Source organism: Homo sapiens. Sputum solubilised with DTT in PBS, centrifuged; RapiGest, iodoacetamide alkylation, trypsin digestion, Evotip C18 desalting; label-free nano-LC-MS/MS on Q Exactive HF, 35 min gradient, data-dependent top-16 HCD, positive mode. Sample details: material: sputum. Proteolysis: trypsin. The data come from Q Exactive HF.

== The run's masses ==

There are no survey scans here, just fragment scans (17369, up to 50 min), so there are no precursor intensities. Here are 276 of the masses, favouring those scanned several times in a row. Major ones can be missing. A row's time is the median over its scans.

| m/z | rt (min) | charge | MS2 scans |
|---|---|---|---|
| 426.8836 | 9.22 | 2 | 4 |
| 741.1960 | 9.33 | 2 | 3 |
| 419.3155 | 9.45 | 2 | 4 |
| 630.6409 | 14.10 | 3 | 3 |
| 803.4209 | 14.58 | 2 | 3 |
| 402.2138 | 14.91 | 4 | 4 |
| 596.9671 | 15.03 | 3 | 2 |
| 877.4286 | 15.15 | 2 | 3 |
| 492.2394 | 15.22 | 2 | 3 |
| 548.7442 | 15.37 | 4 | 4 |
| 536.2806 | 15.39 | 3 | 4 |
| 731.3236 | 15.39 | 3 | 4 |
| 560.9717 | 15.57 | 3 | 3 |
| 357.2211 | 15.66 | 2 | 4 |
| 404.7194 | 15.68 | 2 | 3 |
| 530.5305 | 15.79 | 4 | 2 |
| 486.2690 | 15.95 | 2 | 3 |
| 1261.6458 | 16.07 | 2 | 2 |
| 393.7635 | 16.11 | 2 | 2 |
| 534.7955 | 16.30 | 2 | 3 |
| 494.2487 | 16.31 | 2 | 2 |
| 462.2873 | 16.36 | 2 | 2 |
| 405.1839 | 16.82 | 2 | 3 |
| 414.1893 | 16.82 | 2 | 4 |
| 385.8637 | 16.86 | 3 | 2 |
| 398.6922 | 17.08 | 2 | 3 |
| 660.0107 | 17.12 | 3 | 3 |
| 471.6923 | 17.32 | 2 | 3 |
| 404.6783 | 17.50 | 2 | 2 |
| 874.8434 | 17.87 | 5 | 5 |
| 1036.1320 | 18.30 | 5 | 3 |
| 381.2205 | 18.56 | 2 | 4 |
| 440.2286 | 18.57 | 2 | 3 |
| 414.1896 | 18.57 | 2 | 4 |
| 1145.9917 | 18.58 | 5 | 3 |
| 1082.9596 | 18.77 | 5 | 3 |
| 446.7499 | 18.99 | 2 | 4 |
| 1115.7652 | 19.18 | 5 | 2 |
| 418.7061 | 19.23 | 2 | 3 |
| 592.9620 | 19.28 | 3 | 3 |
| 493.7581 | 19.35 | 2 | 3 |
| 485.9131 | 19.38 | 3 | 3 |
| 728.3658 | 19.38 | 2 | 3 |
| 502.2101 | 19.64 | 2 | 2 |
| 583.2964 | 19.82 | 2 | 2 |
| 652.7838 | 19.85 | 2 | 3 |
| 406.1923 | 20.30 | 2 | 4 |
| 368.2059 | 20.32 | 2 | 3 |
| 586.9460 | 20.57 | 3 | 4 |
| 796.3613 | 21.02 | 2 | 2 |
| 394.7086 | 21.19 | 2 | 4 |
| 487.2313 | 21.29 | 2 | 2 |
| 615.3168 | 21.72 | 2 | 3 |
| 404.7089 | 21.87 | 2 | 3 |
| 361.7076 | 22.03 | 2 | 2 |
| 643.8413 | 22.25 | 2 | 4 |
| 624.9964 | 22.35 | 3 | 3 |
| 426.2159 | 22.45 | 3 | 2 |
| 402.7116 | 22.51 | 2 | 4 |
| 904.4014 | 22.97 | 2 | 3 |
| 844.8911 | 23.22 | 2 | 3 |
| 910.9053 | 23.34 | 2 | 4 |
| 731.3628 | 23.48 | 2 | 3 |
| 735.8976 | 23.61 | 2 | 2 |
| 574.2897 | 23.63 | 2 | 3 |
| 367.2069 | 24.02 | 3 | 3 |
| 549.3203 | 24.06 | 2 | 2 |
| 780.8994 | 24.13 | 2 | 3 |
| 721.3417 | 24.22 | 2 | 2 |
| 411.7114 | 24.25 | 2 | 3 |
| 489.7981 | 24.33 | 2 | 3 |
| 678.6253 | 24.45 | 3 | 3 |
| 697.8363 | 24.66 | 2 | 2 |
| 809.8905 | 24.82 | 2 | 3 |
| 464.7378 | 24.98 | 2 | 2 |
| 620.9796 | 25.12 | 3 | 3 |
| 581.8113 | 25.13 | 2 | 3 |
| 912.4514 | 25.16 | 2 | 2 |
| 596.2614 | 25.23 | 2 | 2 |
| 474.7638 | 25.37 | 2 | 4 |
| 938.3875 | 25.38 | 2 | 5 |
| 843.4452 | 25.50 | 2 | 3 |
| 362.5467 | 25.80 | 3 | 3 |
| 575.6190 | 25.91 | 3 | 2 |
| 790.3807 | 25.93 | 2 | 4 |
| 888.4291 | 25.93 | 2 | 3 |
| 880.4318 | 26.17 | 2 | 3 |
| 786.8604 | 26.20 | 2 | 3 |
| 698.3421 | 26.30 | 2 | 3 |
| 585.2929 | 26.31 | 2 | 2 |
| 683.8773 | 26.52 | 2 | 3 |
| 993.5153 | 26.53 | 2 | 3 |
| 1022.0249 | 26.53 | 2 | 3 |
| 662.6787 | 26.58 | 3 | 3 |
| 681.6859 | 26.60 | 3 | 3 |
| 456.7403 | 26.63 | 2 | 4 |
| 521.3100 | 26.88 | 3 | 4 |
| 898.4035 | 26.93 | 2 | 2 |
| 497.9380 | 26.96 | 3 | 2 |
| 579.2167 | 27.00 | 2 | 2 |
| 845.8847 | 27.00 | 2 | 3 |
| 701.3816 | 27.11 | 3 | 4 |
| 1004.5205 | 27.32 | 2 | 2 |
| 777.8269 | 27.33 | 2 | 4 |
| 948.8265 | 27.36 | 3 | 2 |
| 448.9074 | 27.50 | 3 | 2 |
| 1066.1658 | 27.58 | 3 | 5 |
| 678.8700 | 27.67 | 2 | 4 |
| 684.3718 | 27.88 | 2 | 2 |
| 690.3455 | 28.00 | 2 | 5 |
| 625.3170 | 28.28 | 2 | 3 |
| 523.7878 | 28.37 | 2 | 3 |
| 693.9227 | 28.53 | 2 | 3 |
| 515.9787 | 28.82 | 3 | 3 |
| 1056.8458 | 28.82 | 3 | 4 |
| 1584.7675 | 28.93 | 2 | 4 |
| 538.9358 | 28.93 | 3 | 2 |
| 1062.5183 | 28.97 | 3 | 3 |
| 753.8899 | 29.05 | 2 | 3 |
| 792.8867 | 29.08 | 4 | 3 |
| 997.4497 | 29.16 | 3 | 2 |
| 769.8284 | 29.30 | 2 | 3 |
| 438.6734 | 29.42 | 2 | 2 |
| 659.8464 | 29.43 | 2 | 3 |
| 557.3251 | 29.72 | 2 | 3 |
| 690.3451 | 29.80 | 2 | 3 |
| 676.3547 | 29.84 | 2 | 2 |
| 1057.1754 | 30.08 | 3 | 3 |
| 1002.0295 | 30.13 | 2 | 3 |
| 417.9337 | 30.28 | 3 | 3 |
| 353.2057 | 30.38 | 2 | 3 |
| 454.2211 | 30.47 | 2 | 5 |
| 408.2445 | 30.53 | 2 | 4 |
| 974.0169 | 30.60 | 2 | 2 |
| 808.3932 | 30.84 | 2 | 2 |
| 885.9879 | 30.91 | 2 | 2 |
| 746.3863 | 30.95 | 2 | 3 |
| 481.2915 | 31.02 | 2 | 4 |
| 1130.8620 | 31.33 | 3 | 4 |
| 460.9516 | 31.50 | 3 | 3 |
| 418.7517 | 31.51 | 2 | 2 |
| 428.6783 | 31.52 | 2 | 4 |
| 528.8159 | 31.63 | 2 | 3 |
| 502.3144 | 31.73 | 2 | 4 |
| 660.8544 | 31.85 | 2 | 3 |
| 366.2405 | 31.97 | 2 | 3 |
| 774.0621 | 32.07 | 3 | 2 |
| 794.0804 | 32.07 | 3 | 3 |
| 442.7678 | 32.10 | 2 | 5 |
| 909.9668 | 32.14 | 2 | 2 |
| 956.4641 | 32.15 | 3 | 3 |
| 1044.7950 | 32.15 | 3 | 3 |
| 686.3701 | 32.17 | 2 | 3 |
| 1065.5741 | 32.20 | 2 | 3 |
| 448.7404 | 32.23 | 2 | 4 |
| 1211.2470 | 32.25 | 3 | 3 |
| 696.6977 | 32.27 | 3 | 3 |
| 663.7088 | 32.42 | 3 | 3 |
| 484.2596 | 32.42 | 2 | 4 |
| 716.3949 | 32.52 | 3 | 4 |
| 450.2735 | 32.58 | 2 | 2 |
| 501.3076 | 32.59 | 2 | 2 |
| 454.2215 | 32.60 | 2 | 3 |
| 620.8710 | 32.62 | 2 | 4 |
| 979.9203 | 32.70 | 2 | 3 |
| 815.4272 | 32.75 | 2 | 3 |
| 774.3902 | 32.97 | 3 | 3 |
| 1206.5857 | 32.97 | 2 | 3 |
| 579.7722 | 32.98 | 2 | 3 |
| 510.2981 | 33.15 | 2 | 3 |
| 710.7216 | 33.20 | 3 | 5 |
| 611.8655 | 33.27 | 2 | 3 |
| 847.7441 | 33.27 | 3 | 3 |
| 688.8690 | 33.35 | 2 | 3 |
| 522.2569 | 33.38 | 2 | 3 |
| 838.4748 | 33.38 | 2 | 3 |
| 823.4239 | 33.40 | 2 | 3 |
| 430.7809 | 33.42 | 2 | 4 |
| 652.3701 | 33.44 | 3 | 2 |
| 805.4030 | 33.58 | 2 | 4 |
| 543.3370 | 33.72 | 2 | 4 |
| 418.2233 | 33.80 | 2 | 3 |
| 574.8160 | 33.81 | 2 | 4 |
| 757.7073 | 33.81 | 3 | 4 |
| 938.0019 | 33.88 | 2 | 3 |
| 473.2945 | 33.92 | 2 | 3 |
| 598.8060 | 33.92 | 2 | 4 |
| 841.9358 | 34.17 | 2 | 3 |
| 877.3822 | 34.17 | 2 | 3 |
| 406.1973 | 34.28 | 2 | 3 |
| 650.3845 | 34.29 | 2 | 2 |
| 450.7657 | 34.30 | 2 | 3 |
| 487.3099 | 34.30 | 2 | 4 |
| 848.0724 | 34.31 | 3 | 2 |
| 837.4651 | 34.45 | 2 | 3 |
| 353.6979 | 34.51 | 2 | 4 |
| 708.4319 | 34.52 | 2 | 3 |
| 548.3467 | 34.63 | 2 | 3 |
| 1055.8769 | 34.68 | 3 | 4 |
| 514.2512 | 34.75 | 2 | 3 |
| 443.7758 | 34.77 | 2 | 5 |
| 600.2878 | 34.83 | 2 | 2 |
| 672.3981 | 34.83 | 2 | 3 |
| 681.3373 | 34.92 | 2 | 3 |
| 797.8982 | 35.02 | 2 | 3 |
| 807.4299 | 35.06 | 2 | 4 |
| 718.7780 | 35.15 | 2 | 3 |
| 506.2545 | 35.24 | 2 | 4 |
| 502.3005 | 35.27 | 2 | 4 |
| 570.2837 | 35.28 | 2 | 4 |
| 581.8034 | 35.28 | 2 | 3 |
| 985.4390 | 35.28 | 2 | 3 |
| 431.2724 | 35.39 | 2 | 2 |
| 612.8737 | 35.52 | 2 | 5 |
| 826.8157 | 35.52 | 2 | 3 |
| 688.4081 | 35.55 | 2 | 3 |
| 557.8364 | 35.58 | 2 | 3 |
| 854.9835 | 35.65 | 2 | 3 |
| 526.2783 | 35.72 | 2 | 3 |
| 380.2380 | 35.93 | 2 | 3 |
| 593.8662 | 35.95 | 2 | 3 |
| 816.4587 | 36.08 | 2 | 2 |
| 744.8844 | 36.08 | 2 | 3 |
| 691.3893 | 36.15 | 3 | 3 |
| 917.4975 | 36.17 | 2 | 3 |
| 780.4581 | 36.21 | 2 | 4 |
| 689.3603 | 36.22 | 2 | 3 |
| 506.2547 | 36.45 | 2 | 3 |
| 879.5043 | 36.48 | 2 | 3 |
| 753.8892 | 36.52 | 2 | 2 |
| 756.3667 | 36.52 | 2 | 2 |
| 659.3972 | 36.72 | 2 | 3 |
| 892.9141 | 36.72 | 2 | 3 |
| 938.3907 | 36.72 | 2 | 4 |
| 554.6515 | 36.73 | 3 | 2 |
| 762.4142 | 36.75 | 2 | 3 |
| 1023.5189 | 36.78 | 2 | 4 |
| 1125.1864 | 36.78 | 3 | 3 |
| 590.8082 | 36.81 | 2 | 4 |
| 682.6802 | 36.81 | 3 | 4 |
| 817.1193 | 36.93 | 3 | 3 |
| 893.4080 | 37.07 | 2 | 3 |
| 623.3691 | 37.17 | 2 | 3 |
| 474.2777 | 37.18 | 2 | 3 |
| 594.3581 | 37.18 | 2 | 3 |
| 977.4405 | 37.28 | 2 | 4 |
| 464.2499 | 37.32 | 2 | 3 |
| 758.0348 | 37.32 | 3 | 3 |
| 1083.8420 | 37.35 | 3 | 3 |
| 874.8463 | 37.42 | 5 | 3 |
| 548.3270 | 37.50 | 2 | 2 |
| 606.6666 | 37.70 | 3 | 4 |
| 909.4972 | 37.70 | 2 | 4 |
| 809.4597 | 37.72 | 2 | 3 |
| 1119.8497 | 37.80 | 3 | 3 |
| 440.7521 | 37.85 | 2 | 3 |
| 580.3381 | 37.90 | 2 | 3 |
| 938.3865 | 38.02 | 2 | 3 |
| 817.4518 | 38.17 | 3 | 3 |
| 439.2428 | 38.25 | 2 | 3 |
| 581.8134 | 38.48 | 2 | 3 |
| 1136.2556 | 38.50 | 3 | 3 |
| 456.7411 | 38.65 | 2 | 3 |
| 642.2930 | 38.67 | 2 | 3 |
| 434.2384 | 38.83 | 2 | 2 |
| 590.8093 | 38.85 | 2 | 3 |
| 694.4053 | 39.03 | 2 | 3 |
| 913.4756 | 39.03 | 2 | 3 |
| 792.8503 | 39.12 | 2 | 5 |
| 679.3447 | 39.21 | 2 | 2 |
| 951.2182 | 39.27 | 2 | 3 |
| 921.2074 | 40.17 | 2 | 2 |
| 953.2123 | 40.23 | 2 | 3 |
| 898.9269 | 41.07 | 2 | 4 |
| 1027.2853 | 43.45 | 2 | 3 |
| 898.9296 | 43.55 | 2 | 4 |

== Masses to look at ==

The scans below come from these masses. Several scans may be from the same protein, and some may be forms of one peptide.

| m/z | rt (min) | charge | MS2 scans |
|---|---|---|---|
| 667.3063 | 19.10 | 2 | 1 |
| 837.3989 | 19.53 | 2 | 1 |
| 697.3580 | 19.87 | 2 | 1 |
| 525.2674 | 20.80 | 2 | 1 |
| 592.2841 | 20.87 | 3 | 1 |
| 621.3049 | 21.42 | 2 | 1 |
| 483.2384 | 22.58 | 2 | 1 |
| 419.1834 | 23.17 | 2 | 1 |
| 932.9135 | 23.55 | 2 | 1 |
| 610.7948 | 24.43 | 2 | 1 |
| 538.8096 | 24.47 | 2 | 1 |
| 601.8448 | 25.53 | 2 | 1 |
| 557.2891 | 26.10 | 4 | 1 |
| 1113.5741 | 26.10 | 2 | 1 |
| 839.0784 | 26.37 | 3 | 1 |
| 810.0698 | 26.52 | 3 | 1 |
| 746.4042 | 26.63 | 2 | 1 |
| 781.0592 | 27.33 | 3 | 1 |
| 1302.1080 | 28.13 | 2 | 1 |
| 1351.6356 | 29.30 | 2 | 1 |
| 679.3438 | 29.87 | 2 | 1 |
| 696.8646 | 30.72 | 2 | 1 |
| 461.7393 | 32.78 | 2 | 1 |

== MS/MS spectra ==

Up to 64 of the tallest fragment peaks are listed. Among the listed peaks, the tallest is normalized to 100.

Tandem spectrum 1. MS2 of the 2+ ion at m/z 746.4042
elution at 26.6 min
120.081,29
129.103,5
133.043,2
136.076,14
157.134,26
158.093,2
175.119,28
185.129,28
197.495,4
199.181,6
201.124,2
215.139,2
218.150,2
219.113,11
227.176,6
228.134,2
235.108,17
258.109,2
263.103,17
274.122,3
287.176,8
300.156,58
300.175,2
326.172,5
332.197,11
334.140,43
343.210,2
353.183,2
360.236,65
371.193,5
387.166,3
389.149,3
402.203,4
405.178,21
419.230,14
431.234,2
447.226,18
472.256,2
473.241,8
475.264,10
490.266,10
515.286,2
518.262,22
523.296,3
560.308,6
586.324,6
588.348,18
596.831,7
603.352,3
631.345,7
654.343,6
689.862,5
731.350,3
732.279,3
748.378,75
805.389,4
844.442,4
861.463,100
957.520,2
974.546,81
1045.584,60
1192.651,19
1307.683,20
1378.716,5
Peaks accounted for:
- y1, 175.119
- y3, 360.236
- y4, 475.264
- y5, 588.348
- y6, 748.378
- y7, 861.463
- y7++, 431.234
- y8, 974.546
- y9, 1045.584
- y9++, 523.296
- y10, 1192.651
- y10++, 596.831
- y11, 1307.683
- y11++, 654.343
- y12, 1378.716
- y12++, 689.862
- b2, 185.129
- b3, 300.156
- b4, 447.226
- b5, 518.262
- b6, 631.345
- y1-NH3, 158.093
- y3-NH3, 343.210
- y6-NH3, 731.350
- y7-NH3, 844.442
- y8-NH3, 957.520
- a2, 157.134
- a4, 419.230
- a5, 490.266
- a6, 603.352
- LL-CO internal, 199.181
- FA internal, 219.113
- LL internal, 227.176
- DF-CO internal, 235.108
- DF internal, 263.103
- LC[+57.0215] internal, 274.122
- FAL internal, 332.197
- ADF internal, 334.140
- C[+57.0215]LD internal, 389.149
- ADFA internal, 405.178
- immonium F, 120.081
- immonium C(cam), 133.043
Sequence: LADFALLC[+57.0215]LDGKR 99%
From: Lactotransferrin (LTF, P02788)

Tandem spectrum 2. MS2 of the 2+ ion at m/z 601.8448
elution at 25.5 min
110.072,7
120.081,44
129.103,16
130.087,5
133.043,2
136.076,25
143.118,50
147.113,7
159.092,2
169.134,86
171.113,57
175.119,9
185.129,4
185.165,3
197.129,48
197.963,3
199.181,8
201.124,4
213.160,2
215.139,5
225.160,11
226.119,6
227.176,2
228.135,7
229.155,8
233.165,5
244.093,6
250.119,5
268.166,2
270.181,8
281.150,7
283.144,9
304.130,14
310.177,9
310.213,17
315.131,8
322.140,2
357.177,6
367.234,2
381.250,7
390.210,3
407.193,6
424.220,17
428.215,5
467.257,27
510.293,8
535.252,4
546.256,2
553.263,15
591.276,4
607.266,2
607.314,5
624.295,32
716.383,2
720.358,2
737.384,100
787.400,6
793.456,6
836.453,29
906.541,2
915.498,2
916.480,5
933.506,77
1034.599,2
Peaks accounted for:
- y1, 147.113
- y2, 310.177
- y3, 424.220
- y4, 553.263
- y5, 624.295
- y6, 737.384
- y7, 836.453
- y8, 933.506
- y8++, 467.257
- b2, 171.113
- b3, 270.181
- b4, 367.234
- y1-H2O, 129.103
- y1-NH3, 130.087
- y3-NH3, 407.193
- y4-H2O, 535.252
- y6-NH3, 720.358
- y8-H2O, 915.498
- y8-NH3, 916.480
- a2, 143.118
- VP-CO internal, 169.134
- LA internal, 185.129
- LV-CO internal, 185.165
- VP internal, 197.129
- LV internal, 213.160
- EN internal, 244.093
- LVP internal, 310.213
- AEN internal, 315.131
- PVLA internal, 381.250
- LAEN internal, 428.215
- PVLAE internal, 510.293
- immonium Y, 136.076
Sequence: GLVPVLAENYK 99%
From: Lactotransferrin (LTF, P02788)

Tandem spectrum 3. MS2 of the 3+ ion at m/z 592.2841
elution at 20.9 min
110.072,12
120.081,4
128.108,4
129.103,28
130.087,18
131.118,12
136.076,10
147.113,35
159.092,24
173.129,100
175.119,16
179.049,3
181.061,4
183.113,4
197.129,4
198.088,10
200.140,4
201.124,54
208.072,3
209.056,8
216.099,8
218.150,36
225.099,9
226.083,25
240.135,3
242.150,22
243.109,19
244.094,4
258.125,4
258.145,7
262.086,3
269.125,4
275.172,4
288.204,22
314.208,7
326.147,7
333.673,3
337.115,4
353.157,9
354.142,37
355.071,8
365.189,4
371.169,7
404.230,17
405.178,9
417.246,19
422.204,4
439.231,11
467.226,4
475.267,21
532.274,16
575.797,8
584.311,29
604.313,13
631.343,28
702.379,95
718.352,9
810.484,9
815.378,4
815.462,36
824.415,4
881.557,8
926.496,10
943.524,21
Peaks accounted for:
- y1, 147.113
- y2, 218.150
- y3, 404.230
- y4, 475.267
- y5, 604.313
- y6, 718.352
- b2, 201.124
- b3, 314.208
- y1-H2O, 129.103
- y1-NH3, 130.087
- y2-H2O, 200.140
- b2-H2O, 183.113
- a2, 173.129
- immonium W, 159.092
Sequence: TVLQNTDGNNNEAWAK 50% or TVIQNTDGNNNEAWAK 50%
From: Lactotransferrin (LTF, P02788)

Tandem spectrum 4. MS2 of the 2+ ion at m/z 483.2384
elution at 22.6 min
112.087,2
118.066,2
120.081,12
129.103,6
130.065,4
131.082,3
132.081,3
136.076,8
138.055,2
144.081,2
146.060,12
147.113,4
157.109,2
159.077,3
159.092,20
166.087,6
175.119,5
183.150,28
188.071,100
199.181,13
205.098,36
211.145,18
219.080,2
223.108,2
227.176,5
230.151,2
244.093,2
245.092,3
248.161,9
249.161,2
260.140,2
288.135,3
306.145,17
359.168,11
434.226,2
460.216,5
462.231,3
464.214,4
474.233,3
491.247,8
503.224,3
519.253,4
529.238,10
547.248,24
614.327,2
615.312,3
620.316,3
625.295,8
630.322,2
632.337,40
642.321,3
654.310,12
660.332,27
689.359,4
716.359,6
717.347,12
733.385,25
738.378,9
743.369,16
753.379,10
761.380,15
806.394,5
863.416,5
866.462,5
Peaks accounted for:
- y1, 205.098
- y2, 306.145
- b3, 359.168
- b4, 460.216
- b5, 547.248
- b6, 660.332
- b7, 761.380
- y2-H2O, 288.135
- b5-H2O, 529.238
- b6-H2O, 642.321
- b7-H2O, 743.369
- a5, 519.253
- a6, 632.337
- a7, 733.385
- precursor-H2O++, 474.233
- immonium R-NH3, 112.087
- immonium W, 159.092
Sequence: RSDTSLTW 99%
From: Lactotransferrin (LTF, P02788)

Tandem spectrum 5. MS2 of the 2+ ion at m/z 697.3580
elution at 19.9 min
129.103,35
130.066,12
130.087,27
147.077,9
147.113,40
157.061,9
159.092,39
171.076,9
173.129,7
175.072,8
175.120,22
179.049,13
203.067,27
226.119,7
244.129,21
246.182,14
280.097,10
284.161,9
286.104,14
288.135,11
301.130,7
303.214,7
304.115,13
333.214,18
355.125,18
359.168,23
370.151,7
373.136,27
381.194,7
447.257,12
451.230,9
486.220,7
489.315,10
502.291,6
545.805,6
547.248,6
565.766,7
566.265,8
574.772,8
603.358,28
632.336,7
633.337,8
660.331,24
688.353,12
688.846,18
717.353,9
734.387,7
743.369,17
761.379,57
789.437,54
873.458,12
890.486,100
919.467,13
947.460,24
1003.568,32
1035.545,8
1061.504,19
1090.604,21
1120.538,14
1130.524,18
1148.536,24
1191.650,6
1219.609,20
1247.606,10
Relative to scan 4, the neutral mass is about 428.24 Da heavier. Shared peaks include scan 4's b3, b5, b6 and b7. Moved by the same mass: scan 4's y1 to 633.337 (y5 here), y2 to 734.387 (y6 here).
Peaks accounted for:
- y1, 147.113
- y2, 246.182
- y3, 333.214
- y4, 447.257
- y5, 633.337
- y6, 734.387
- y9, 1035.545
- b3, 359.168
- b5, 547.248
- b6, 660.331
- b7, 761.379
- b7++, 381.194
- b8, 947.460
- b9, 1061.504
- b10, 1148.536
- b10++, 574.772
- b11, 1247.606
- y1-H2O, 129.103
- y1-NH3, 130.087
- y6-NH3, 717.353
- b7-H2O, 743.369
- b10-H2O, 1130.524
- b10-H2O++, 565.766
- a6, 632.336
- a8, 919.467
- a10, 1120.538
- a11, 1219.609
- precursor-H2O++, 688.353
- precursor-NH3++, 688.846
- SD-CO internal, 175.072
- SD internal, 203.067
- SDT-H2O internal, 286.104
- TW internal, 288.135
- WN internal, 301.130
- SDT internal, 304.115
- immonium W, 159.092
- b10-H2O++ M+1, 566.265
Sequence: RSDTSLTWNSVK 99%
From: Lactotransferrin (LTF, P02788)

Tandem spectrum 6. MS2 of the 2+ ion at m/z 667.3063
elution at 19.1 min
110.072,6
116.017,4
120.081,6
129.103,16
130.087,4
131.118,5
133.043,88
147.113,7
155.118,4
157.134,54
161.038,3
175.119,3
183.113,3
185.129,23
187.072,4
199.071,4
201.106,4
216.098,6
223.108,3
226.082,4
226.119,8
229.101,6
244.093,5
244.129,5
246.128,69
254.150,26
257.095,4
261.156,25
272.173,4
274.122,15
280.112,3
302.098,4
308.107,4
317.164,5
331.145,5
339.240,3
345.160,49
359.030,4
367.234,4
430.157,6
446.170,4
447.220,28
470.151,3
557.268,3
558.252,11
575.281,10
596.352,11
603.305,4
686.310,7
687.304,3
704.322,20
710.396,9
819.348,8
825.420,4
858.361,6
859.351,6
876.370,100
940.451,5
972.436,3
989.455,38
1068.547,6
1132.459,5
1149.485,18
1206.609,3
Peaks accounted for:
- y1, 147.113
- y2, 261.156
- y4, 447.220
- y5, 575.281
- y6, 704.322
- y7, 819.348
- y8, 876.370
- y9, 989.455
- y10, 1149.485
- b2, 185.129
- b3, 345.160
- y1-H2O, 129.103
- y1-NH3, 130.087
- y2-NH3, 244.129
- y5-H2O, 557.268
- y5-NH3, 558.252
- y6-H2O, 686.310
- y8-H2O, 858.361
- y8-NH3, 859.351
- y9-NH3, 972.436
- y10-NH3, 1132.459
- a2, 157.134
- a3, 317.164
- GE internal, 187.072
- EN-CO internal, 216.098
- EN-H2O internal, 226.082
- EN internal, 244.093
- LC[+57.0215]-CO internal, 246.128
- LC[+57.0215] internal, 274.122
- GDE internal, 302.098
- C[+57.0215]IG internal, 331.145
- GDEQ internal, 430.157
- C[+57.0215]IGD internal, 446.170
- immonium C(cam), 133.043
Sequence: ALC[+57.0215]IGDEQGENK 99%
From: Lactotransferrin (LTF, P02788)

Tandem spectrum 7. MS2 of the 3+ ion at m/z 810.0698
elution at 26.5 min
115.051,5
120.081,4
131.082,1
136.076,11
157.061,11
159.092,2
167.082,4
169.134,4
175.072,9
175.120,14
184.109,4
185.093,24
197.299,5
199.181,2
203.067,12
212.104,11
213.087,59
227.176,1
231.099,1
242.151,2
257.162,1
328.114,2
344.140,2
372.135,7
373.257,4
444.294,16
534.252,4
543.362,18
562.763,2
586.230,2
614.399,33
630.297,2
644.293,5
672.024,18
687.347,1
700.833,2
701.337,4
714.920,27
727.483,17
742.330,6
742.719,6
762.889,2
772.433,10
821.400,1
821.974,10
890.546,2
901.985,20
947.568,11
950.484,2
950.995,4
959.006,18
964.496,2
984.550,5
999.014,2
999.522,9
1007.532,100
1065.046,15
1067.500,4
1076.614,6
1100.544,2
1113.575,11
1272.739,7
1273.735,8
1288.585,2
Peaks accounted for:
- y1, 175.120
- y3, 373.257
- y4, 444.294
- y5, 543.362
- y6, 614.399
- y7, 727.483
- y8, 890.546
- y9, 947.568
- y10, 1076.614
- y12, 1272.739
- y13++, 714.920
- y14++, 772.433
- y15++, 821.974
- y16++, 901.985
- y17++, 959.006
- y18++, 1007.532
- y19++, 1065.046
- y20++, 1113.575
- y20+++, 742.719
- b2, 203.067
- y2-NH3, 257.162
- y18-NH3++, 999.014
- a2, 175.072
- PN-CO internal, 184.109
- DP-CO internal, 185.093
- PN internal, 212.104
- DP internal, 213.087
- AVA internal, 242.151
- DPD internal, 328.114
- PNC[+57.0215] internal, 372.135
- PNC[+57.0215]VD internal, 586.230
- PNC[+57.0215]VDR internal, 742.330
- immonium Y, 136.076
- y12 M+1, 1273.735
Sequence: SDPDPNC[+57.0215]VDRPVEGYLAVAVVR 99%
From: Lactotransferrin (LTF, P02788)

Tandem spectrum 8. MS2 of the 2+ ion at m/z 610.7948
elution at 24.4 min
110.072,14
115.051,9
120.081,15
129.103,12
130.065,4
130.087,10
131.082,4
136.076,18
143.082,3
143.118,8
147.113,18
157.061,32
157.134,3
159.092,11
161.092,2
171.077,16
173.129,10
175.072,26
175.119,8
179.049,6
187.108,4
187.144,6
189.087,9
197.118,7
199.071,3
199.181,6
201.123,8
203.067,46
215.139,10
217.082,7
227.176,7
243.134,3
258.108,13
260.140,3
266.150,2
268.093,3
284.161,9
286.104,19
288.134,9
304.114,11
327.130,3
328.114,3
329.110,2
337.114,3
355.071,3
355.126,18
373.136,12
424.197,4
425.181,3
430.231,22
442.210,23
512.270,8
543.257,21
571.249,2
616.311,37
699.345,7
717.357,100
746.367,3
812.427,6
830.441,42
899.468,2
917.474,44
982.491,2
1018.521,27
Peaks accounted for:
- y1, 147.113
- y4, 430.231
- y5, 616.311
- y6, 717.357
- y7, 830.441
- y8, 917.474
- y9, 1018.521
- b2, 203.067
- b3, 304.114
- y1-H2O, 129.103
- y1-NH3, 130.087
- y6-H2O, 699.345
- y7-H2O, 812.427
- y8-H2O, 899.468
- b3-H2O, 286.104
- b4-H2O, 373.136
- a2, 175.072
- TS-CO internal, 161.092
- TS-H2O internal, 171.077
- SL-CO internal, 173.129
- SV internal, 187.108
- LT-CO internal, 187.144
- TS internal, 189.087
- DT-H2O internal, 199.071
- SL internal, 201.123
- LT internal, 215.139
- DT internal, 217.082
- TW-CO internal, 260.140
- TW internal, 288.134
- immonium W, 159.092
Sequence: SDTSLTWN[-17.0265]SVK 70%
From: Lactotransferrin (LTF, P02788), if the peptide is right

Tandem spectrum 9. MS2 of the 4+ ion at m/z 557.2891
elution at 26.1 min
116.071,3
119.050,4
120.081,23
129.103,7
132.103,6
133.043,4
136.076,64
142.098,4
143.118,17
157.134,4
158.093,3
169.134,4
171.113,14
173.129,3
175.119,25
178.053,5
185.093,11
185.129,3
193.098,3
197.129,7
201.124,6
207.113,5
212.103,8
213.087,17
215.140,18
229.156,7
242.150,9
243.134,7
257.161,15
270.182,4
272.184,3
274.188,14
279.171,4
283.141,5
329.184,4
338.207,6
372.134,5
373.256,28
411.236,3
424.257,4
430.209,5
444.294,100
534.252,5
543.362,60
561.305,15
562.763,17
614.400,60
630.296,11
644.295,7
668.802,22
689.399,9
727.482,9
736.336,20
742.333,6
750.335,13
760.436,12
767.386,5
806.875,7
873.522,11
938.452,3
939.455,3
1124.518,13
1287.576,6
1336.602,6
Relative to scan 7, the neutral mass is about 202.06 Da lighter. Shared peaks include that scan's y1, y3, y4, y5, y6 and y7.
Peaks accounted for:
- y1, 175.119
- y2, 274.188
- y3, 373.256
- y4, 444.294
- y5, 543.362
- y5++, 272.184
- y6, 614.400
- y7, 727.482
- b2, 213.087
- b12, 1336.602
- b12++, 668.802
- b13++, 750.335
- b14++, 806.875
- y1-NH3, 158.093
- y2-NH3, 257.161
- y8-NH3, 873.522
- a2, 185.093
- AV-CO internal, 143.118
- LA-CO internal, 157.134
- PV-CO internal, 169.134
- AV internal, 171.113
- LA internal, 185.129
- PV internal, 197.129
- PN internal, 212.103
- AVA internal, 242.150
- VAV internal, 270.182
- PNC[+57.0215] internal, 372.134
- PNC[+57.0215]VDR internal, 742.333
- immonium C(cam), 133.043
- immonium Y, 136.076
Sequence: PDPNC[+57.0215]VDRPVEGYLAVAVVR 90%
From: Lactotransferrin (LTF, P02788)

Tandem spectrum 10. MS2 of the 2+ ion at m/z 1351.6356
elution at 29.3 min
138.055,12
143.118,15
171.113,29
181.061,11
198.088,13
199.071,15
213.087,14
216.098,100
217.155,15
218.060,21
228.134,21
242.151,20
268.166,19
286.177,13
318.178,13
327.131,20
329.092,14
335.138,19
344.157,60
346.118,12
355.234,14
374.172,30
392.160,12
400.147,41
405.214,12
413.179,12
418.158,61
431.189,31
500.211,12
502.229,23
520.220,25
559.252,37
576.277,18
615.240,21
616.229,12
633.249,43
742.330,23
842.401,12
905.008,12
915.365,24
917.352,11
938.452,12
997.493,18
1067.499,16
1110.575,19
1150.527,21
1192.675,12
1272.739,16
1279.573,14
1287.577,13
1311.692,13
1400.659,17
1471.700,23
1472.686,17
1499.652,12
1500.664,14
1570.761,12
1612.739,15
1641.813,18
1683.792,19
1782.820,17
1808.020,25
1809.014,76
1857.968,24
Peaks accounted for:
- y2, 217.155
- y12, 1272.739
- y17, 1857.968
- b2, 216.098
- b3, 344.157
- b4, 431.189
- b6, 633.249
- b2-H2O, 198.088
- b2-NH3, 199.071
- b3-NH3, 327.131
- b4-H2O, 413.179
- b5-H2O, 500.211
- b6-H2O, 615.240
- b6-NH3, 616.229
- AVA internal, 242.151
- LAVA internal, 355.234
- GYLA internal, 405.214
- QSSD internal, 418.158
- PNC[+57.0215]VDR internal, 742.330
Sequence: SQQSSDPDPNC[+57.0215]VDRPVEGYLAVAVV 90%
From: Lactotransferrin (LTF, P02788)

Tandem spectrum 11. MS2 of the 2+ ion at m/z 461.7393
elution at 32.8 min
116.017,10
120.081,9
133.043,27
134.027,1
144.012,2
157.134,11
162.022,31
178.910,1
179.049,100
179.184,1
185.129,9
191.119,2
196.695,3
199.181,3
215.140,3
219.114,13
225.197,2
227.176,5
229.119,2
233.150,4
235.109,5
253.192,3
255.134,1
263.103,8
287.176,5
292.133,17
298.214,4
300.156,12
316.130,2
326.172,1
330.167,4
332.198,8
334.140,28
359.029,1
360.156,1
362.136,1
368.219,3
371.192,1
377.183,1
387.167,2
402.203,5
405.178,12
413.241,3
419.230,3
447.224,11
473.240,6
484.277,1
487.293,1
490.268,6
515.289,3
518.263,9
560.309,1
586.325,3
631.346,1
Compared with scan 1, the neutral mass is about 569.33 Da lighter. The peaks in common include that scan's b2, b3, b4, b5 and b6. Shifted by that mass: scan 1's y6 to 179.049 (y1 here), y7 to 292.133 (y2 here).
Peaks accounted for:
- y1, 179.049
- y2, 292.133
- b2, 185.129
- b3, 300.156
- b4, 447.224
- b5, 518.263
- b6, 631.346
- a2, 157.134
- a4, 419.230
- a5, 490.268
- FA-CO internal, 191.119
- LL-CO internal, 199.181
- FA internal, 219.114
- LL internal, 227.176
- DF-CO internal, 235.109
- DF internal, 263.103
- ALL internal, 298.214
- FAL internal, 332.198
- ADF internal, 334.140
- ADFA internal, 405.178
- immonium F, 120.081
- immonium C(cam), 133.043
Sequence: LADFALLC[+57.0215] 99%
From: Lactotransferrin (LTF, P02788)

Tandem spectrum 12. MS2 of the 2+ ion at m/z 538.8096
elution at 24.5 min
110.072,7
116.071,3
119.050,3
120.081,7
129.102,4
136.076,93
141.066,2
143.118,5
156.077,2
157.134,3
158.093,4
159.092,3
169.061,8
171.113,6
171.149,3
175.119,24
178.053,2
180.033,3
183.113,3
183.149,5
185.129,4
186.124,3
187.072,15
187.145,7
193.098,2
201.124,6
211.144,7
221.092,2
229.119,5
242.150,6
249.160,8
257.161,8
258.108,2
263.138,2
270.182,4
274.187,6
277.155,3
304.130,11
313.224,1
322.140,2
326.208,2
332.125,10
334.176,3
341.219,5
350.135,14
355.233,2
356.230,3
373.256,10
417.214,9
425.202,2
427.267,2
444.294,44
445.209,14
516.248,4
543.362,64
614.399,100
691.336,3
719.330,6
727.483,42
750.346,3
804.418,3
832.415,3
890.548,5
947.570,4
Against scan 9, this peptide measures about 1149.52 Da lighter. The peaks in common include scan 9's y1, y2, y3, y4, y5, y6 and y7.
Peaks accounted for:
- y1, 175.119
- y2, 274.187
- y3, 373.256
- y4, 444.294
- y5, 543.362
- y6, 614.399
- y7, 727.483
- y8, 890.548
- y9, 947.570
- b2, 187.072
- b3, 350.135
- y1-NH3, 158.093
- y2-NH3, 257.161
- y3-NH3, 356.230
- y4-NH3, 427.267
- b2-H2O, 169.061
- b3-H2O, 332.125
- b4-H2O, 445.209
- b5-H2O, 516.248
- a3, 322.140
- AV-CO internal, 143.118
- LA-CO internal, 157.134
- AV internal, 171.113
- LA internal, 185.129
- GY-CO internal, 193.098
- GY internal, 221.092
- AVA internal, 242.150
- YL-CO internal, 249.160
- VAV internal, 270.182
- YL internal, 277.155
- GYL internal, 334.176
- AVAV internal, 341.219
- LAVA internal, 355.233
- immonium Y, 136.076
Sequence: EGYLAVAVVR 99%
From: Lactotransferrin (LTF, P02788)

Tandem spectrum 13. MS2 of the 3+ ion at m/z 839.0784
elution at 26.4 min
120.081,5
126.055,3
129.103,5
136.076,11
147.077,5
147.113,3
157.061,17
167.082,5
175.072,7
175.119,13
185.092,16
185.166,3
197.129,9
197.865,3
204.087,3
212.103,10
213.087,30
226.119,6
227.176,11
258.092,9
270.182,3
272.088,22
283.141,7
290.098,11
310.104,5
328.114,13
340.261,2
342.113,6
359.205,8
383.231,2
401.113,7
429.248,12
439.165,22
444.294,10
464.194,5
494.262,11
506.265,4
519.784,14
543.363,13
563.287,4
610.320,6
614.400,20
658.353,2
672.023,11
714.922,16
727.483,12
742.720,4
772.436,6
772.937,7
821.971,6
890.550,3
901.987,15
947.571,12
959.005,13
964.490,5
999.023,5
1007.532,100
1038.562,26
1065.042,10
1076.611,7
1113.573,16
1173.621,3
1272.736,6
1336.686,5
Against scan 7, the neutral mass is about 87.03 Da heavier. The peaks in common include scan 7's y14++, y15++, y16++, y17++, y18++, y19++, y20++ and y20+++. Moved by the same mass: that scan's b2 to 290.098 (b3 here).
Peaks accounted for:
- y1, 175.119
- y4, 444.294
- y5, 543.363
- y6, 614.400
- y7, 727.483
- y8, 890.550
- y9, 947.571
- y10, 1076.611
- y12, 1272.736
- y13++, 714.922
- y14++, 772.436
- y15++, 821.971
- y16++, 901.987
- y17++, 959.005
- y18++, 1007.532
- y19++, 1065.042
- y20++, 1113.573
- y20+++, 742.720
- b2, 175.072
- b3, 290.098
- y18-NH3++, 999.023
- b2-H2O, 157.061
- b3-H2O, 272.088
- a2, 147.077
- DP-CO internal, 185.092
- PV internal, 197.129
- PN internal, 212.103
- DP internal, 213.087
- VAV internal, 270.182
- DPD internal, 328.114
- immonium Y, 136.076
- y14++ M+1, 772.937
Sequence: SSDPDPNC[+57.0215]VDRPVEGYLAVAVVR 99%
From: Lactotransferrin (LTF, P02788)

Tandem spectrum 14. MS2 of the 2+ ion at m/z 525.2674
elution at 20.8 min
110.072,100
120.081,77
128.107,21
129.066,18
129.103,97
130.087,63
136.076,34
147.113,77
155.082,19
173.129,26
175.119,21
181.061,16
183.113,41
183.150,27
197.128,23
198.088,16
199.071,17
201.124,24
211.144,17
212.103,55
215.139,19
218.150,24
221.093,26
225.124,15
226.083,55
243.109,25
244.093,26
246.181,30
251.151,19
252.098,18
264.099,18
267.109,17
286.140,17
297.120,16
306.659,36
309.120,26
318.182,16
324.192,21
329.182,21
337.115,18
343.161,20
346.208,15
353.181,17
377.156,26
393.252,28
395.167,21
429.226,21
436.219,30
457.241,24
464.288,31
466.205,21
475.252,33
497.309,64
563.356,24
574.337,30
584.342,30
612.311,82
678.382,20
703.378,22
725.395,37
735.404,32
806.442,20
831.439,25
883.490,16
Peaks accounted for:
- y1, 147.113
- y2, 246.181
- y3, 393.252
- y4, 464.288
- y5, 563.356
- y6, 678.382
- y7, 735.404
- y8, 806.442
- b2, 244.093
- y1-H2O, 129.103
- y1-NH3, 130.087
- b2-H2O, 226.083
- b3-H2O, 297.120
- NAG internal, 243.109
- DVA internal, 286.140
- VAF internal, 318.182
- AGDV internal, 343.161
- immonium F, 120.081
Sequence: ENAGDVAFVK 99%
From: Lactotransferrin (LTF, P02788)

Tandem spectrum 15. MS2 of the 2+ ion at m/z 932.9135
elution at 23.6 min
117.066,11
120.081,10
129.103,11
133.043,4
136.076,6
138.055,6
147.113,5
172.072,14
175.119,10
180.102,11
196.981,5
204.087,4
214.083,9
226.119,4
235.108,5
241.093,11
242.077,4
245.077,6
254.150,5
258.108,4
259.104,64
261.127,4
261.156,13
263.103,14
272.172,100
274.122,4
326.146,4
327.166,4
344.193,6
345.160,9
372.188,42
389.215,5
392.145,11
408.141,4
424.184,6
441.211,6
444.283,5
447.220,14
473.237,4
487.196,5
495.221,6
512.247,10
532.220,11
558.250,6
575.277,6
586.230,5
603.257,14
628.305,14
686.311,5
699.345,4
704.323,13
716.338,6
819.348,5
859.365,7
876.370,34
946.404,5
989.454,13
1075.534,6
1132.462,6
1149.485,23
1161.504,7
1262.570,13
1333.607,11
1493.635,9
Relative to scan 6, this peptide measures about 531.21 Da heavier. The peaks in common include that scan's y1, y2, y4, y5, y6, y7 and y10. Shifted by that mass: scan 6's b2 to 716.338 (b6 here), b3 to 876.370 (b7 here).
Peaks accounted for:
- y1, 147.113
- y2, 261.156
- y4, 447.220
- y5, 575.277
- y6, 704.323
- y7, 819.348
- y10, 1149.485
- y11, 1262.570
- y12, 1333.607
- y13, 1493.635
- b2, 259.104
- b3, 372.188
- b4, 532.220
- b5, 603.257
- b6, 716.338
- b7, 876.370
- b8, 989.454
- b10, 1161.504
- y1-H2O, 129.103
- y5-NH3, 558.250
- y6-H2O, 686.311
- y10-NH3, 1132.462
- b2-H2O, 241.093
- b2-NH3, 242.077
- b5-NH3, 586.230
- a1, 117.066
- a3, 344.193
- DE internal, 245.077
- EQ internal, 258.108
- LC[+57.0215] internal, 274.122
- LC[+57.0215]A internal, 345.160
- immonium C(cam), 133.043
Sequence: [+57.0215]-SNLC[+57.0215]ALC[+57.0215]IGDEQGENK 70%
From: Lactotransferrin (LTF, P02788), if the peptide is right

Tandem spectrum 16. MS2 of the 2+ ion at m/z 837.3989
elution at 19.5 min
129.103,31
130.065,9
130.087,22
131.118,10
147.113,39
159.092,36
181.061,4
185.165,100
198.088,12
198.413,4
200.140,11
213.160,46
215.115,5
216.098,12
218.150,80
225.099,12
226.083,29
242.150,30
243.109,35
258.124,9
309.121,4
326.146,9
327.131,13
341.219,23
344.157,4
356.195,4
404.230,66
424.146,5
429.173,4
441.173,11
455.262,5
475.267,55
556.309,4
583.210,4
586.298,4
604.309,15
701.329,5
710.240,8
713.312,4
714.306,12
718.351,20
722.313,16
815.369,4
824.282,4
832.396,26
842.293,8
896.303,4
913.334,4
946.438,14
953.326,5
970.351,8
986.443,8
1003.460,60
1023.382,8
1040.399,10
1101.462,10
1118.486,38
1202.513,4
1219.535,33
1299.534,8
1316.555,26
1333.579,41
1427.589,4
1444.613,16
Peaks accounted for:
- y1, 147.113
- y2, 218.150
- y3, 404.230
- y4, 475.267
- y5, 604.309
- y6, 718.351
- y7, 832.396
- y8, 946.438
- y9, 1003.460
- y10, 1118.486
- y11, 1219.535
- y12, 1333.579
- b2, 213.160
- b3, 341.219
- b4, 455.262
- b5, 556.309
- y1-H2O, 129.103
- y1-NH3, 130.087
- y2-H2O, 200.140
- y5-H2O, 586.298
- y6-NH3, 701.329
- y7-NH3, 815.369
- y9-NH3, 986.443
- y10-NH3, 1101.462
- y11-NH3, 1202.513
- y12-NH3, 1316.555
- y13-NH3, 1444.613
- y13-H2O++, 722.313
- a2, 185.165
- NT-H2O internal, 198.088
- QN-CO internal, 215.115
- NT internal, 216.098
- LQ internal, 242.150
- QN internal, 243.109
- AW internal, 258.124
- QNT-H2O internal, 326.146
- QNT internal, 344.157
- LQN internal, 356.195
- NNEA internal, 429.173
- immonium W, 159.092
Sequence: VLQNTDGNNNEAWAK 50% or VIQNTDGNNNEAWAK 50%
From: Lactotransferrin (LTF, P02788)

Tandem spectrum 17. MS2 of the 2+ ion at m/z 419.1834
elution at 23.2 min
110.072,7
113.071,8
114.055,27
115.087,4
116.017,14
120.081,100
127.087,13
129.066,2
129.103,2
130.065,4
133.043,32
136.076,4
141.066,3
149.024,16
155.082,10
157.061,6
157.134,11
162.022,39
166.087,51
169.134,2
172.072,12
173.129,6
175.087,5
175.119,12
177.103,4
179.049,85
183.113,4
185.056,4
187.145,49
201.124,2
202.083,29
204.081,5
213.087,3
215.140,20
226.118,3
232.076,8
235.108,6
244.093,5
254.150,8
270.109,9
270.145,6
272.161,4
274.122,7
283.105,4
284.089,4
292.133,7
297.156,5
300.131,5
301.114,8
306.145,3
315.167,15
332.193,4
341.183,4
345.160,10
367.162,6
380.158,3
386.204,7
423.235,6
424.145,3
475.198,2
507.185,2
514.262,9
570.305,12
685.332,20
Peaks accounted for:
- y1, 179.049
- y2, 292.133
- b2, 202.083
- b3, 315.167
- b4, 475.198
- y2-H2O, 274.122
- y3-H2O, 345.160
- b2-NH3, 185.056
- b3-H2O, 297.156
- immonium C(cam), 133.043
Sequence: SNLC[+57.0215]ALC[+57.0215] 98%
From: Lactotransferrin (LTF, P02788)

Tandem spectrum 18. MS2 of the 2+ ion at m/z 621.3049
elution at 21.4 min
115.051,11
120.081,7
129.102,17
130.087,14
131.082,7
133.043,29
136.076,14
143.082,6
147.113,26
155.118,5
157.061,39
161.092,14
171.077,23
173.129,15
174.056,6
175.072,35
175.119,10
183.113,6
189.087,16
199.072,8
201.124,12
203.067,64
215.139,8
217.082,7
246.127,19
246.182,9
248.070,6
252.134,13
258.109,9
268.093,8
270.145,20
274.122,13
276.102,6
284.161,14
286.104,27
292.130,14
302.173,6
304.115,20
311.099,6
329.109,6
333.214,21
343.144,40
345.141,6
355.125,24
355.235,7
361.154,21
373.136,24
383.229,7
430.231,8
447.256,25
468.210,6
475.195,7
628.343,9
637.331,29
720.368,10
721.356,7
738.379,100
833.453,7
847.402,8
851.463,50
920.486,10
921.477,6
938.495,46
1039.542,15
Against scan 5, this peptide measures about 152.11 Da lighter. The peaks in common include that scan's y1, y2, y3 and y4.
Peaks accounted for:
- y1, 147.113
- y2, 246.182
- y3, 333.214
- y4, 447.256
- y5, 637.331
- y6, 738.379
- y7, 851.463
- y8, 938.495
- y9, 1039.542
- b2, 203.067
- b3, 304.115
- y1-H2O, 129.102
- y1-NH3, 130.087
- y4-NH3, 430.231
- y6-H2O, 720.368
- y6-NH3, 721.356
- y7-H2O, 833.453
- y8-H2O, 920.486
- y8-NH3, 921.477
- b3-H2O, 286.104
- b4-H2O, 373.136
- a2, 175.072
- TS-CO internal, 161.092
- TS-H2O internal, 171.077
- SL-CO internal, 173.129
- SL-H2O internal, 183.113
- TS internal, 189.087
- DT-H2O internal, 199.072
- SL internal, 201.124
- LT internal, 215.139
- DT internal, 217.082
- TSL-H2O internal, 284.161
- TW[+3.9949] internal, 292.130
- TSL internal, 302.173
Sequence: SDTSLTW[+3.9949]NSVK 90%
From: Lactotransferrin (LTF, P02788)

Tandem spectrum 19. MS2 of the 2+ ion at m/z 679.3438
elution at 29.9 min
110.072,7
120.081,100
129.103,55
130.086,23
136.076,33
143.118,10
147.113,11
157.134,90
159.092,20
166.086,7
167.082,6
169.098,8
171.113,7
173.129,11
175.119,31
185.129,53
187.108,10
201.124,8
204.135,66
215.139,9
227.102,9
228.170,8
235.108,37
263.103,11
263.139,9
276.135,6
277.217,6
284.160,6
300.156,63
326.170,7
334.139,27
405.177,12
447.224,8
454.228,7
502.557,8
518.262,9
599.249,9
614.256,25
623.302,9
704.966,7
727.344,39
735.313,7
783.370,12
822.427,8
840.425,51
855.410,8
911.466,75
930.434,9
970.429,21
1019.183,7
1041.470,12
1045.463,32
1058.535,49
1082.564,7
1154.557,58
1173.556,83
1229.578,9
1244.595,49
Compared with scan 1, the neutral mass is about 134.12 Da lighter. Recurring here: scan 1's b2, b3, b4 and b5. Moved by the same mass: scan 1's y5 to 454.228 (y4 here), y6 to 614.256 (y5 here), y7 to 727.344 (y6 here), y8 to 840.425 (y7 here), y9 to 911.466 (y8 here).
Peaks accounted for:
- y1, 147.113
- y2, 204.135
- y4, 454.228
- y5, 614.256
- y6, 727.344
- y7, 840.425
- y8, 911.466
- y9, 1058.535
- y10, 1173.556
- y11, 1244.595
- b2, 185.129
- b3, 300.156
- b4, 447.224
- b5, 518.262
- b10, 1154.557
- y1-H2O, 129.103
- y1-NH3, 130.086
- y2-NH3, 187.108
- a2, 157.134
- DF-CO internal, 235.108
- DF internal, 263.103
- ADF internal, 334.139
- ADFA internal, 405.177
- immonium F, 120.081
Sequence: LADFALLC[+57.0215]LDGK with a sodium ion in place of a proton (+21.982 Da) (unlocalised) 90%
From: Lactotransferrin (LTF, P02788)

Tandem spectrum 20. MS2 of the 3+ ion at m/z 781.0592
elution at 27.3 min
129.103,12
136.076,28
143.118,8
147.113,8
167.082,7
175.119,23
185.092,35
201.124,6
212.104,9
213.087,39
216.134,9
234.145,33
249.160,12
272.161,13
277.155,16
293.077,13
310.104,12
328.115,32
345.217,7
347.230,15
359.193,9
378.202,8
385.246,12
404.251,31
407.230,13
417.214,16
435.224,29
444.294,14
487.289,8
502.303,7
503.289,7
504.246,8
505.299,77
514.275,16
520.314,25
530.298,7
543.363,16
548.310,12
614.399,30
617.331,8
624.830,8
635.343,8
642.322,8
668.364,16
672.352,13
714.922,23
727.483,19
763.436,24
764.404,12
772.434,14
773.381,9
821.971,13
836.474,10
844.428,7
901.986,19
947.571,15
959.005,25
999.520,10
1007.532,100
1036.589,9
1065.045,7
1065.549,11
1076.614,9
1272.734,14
Against scan 7, this peptide measures about 87.03 Da lighter. The peaks in common include scan 7's y12, y13++, y14++, y15++, y16++, y17++, y18++ and y19++.
Peaks accounted for:
- y1, 175.119
- y4, 444.294
- y5, 543.363
- y6, 614.399
- y7, 727.483
- y9, 947.571
- y10, 1076.614
- y12, 1272.734
- y13++, 714.922
- y14++, 772.434
- y15++, 821.971
- y16++, 901.986
- y17++, 959.005
- y18++, 1007.532
- y19++, 1065.045
- b2, 213.087
- b3, 328.115
- y10-NH3++, 530.298
- y14-H2O++, 763.436
- b3-H2O, 310.104
- a2, 185.092
- PN internal, 212.104
- YL-CO internal, 249.160
- YL internal, 277.155
- immonium Y, 136.076
- y19++ M+1, 1065.549
Sequence: DPDPNC[+57.0215]VDRPVEGYLAVAVVR 99%
From: Lactotransferrin (LTF, P02788)

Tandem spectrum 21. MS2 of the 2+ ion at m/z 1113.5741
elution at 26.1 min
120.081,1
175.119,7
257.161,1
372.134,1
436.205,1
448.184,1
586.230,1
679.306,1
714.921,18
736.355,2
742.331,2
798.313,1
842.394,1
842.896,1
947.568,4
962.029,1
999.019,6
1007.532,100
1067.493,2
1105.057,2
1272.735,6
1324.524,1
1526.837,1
Relative to scan 20, this peptide measures about 115.02 Da lighter. Recurring here: that scan's y1, y9, y12, y13++ and y18++.
Peaks accounted for:
- y1, 175.119
- y9, 947.568
- y12, 1272.735
- y13++, 714.921
- y18++, 1007.532
- b7, 798.313
- b15++, 842.394
- y2-NH3, 257.161
- y14-NH3, 1526.837
- y18-NH3++, 999.019
- precursor-NH3++, 1105.057
- PNC[+57.0215] internal, 372.134
- PNC[+57.0215]VD internal, 586.230
- PNC[+57.0215]VDR internal, 742.331
- b15++ M+1, 842.896
Sequence: PDPNC[+57.0215]VDRPVEGYLAVAVVR 90%
From: Lactotransferrin (LTF, P02788)

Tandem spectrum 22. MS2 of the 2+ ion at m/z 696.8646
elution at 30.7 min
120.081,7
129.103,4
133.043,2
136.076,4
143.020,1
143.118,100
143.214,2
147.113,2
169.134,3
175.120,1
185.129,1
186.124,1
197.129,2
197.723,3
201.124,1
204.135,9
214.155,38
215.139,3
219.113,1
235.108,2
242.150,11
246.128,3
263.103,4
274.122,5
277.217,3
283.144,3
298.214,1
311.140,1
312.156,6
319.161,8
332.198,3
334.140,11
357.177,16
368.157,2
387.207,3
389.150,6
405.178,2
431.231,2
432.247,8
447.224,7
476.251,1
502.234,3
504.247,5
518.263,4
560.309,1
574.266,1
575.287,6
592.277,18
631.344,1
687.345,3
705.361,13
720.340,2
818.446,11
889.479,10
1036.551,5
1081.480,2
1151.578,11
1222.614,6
Peaks accounted for:
- y1, 147.113
- y2, 204.135
- y3, 319.161
- y4, 432.247
- y5, 592.277
- y6, 705.361
- y7, 818.446
- y8, 889.479
- y9, 1036.551
- y10, 1151.578
- y11, 1222.614
- b2, 242.150
- b3, 357.177
- b4, 504.247
- b5, 575.287
- y1-H2O, 129.103
- y2-H2O, 186.124
- y5-H2O, 574.266
- y6-H2O, 687.345
- a1, 143.118
- a2, 214.155
- a4, 476.251
- AL internal, 185.129
- FA internal, 219.113
- DF-CO internal, 235.108
- LC[+57.0215]-CO internal, 246.128
- DF internal, 263.103
- LC[+57.0215] internal, 274.122
- ALL internal, 298.214
- FAL internal, 332.198
- ADF internal, 334.140
- LLC[+57.0215] internal, 387.207
- C[+57.0215]LD internal, 389.150
- ADFA internal, 405.178
- DFAL internal, 447.224
- LC[+57.0215]LD internal, 502.234
- immonium F, 120.081
- immonium C(cam), 133.043
Sequence: [+57.0215]-LADFALLC[+57.0215]LDGK 90%
From: Lactotransferrin (LTF, P02788)

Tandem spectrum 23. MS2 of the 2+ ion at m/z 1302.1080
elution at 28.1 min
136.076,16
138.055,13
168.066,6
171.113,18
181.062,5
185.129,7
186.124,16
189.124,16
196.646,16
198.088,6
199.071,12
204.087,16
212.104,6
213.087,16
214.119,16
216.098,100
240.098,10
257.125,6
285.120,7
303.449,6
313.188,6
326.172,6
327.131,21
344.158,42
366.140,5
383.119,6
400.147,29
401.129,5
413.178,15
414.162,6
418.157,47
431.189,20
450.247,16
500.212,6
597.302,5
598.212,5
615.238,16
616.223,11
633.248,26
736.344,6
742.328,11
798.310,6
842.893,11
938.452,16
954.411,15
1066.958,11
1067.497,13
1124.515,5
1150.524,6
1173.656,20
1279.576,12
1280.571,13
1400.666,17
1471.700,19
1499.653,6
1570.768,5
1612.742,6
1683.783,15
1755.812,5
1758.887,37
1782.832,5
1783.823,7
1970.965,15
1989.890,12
Compared with scan 10, the neutral mass is about 99.06 Da lighter. Shared peaks include scan 10's b2, b3, b4 and b6. Shifted by that mass: that scan's y17 to 1758.887 (y16 here).
Peaks accounted for:
- y2, 189.124
- y11, 1173.656
- y16, 1758.887
- y18, 1970.965
- b2, 216.098
- b3, 344.158
- b4, 431.189
- b6, 633.248
- y2-H2O, 171.113
- b2-H2O, 198.088
- b2-NH3, 199.071
- b3-NH3, 327.131
- b4-H2O, 413.178
- b4-NH3, 414.162
- b5-H2O, 500.212
- b6-H2O, 615.238
- b6-NH3, 616.223
- LA internal, 185.129
- PN internal, 212.104
- DP internal, 213.087
- QQ internal, 257.125
- PVE internal, 326.172
- QSSD internal, 418.157
- PNC[+57.0215]VDR internal, 742.328
- immonium Y, 136.076
Sequence: SQQSSDPDPNC[+57.0215]VDRPVEGYLAVAV 90%
From: Lactotransferrin (LTF, P02788)

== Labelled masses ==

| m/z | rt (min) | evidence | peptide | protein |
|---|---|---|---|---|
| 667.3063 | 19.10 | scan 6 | ALC[+57.0215]IGDEQGENK | LTF |
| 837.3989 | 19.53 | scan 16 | VLQNTDGNNNEAWAK (I or L uncertain) | LTF |
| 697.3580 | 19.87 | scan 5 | RSDTSLTWNSVK | LTF |
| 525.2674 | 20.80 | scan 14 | ENAGDVAFVK | LTF |
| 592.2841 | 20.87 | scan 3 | TVLQNTDGNNNEAWAK (I or L uncertain) | LTF |
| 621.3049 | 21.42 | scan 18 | SDTSLTW[+3.9949]NSVK | LTF |
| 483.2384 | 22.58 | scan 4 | RSDTSLTW | LTF |
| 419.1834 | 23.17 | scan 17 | SNLC[+57.0215]ALC[+57.0215] | LTF |
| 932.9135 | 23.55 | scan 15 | [+57.0215]-SNLC[+57.0215]ALC[+57.0215]IGDEQGENK (uncertain) | LTF, if the peptide is right |
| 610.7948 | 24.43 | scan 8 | SDTSLTWN[-17.0265]SVK (uncertain) | LTF, if the peptide is right |
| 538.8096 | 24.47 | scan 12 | EGYLAVAVVR | LTF |
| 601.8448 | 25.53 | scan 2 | GLVPVLAENYK | LTF |
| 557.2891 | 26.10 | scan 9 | PDPNC[+57.0215]VDRPVEGYLAVAVVR | LTF |
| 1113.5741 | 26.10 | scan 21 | PDPNC[+57.0215]VDRPVEGYLAVAVVR | LTF |
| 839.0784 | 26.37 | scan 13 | SSDPDPNC[+57.0215]VDRPVEGYLAVAVVR | LTF |
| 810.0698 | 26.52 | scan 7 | SDPDPNC[+57.0215]VDRPVEGYLAVAVVR | LTF |
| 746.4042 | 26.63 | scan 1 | LADFALLC[+57.0215]LDGKR | LTF |
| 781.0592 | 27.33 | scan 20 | DPDPNC[+57.0215]VDRPVEGYLAVAVVR | LTF |
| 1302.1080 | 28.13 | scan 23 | SQQSSDPDPNC[+57.0215]VDRPVEGYLAVAV | LTF |
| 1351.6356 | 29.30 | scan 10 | SQQSSDPDPNC[+57.0215]VDRPVEGYLAVAVV | LTF |
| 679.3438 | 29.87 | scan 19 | LADFALLC[+57.0215]LDGK plus a sodium ion in place of a proton (+21.982 Da), site not determined | LTF |
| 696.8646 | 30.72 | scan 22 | [+57.0215]-LADFALLC[+57.0215]LDGK | LTF |
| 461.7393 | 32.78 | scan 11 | LADFALLC[+57.0215] | LTF |

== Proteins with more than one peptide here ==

- Scans 1, 2, 3, 4, 5, 6, 7, 9, 10, 11, 12, 13, 14, 16, 17, 18, 19, 20, 21, 22 and 23: 19 peptides of Lactotransferrin (LTF, P02788). These scans cover residues 425-473, 520-535, 556-565, 568-583 and 587-599 of its 710 residues. Scans 8 and 15 may belong here too.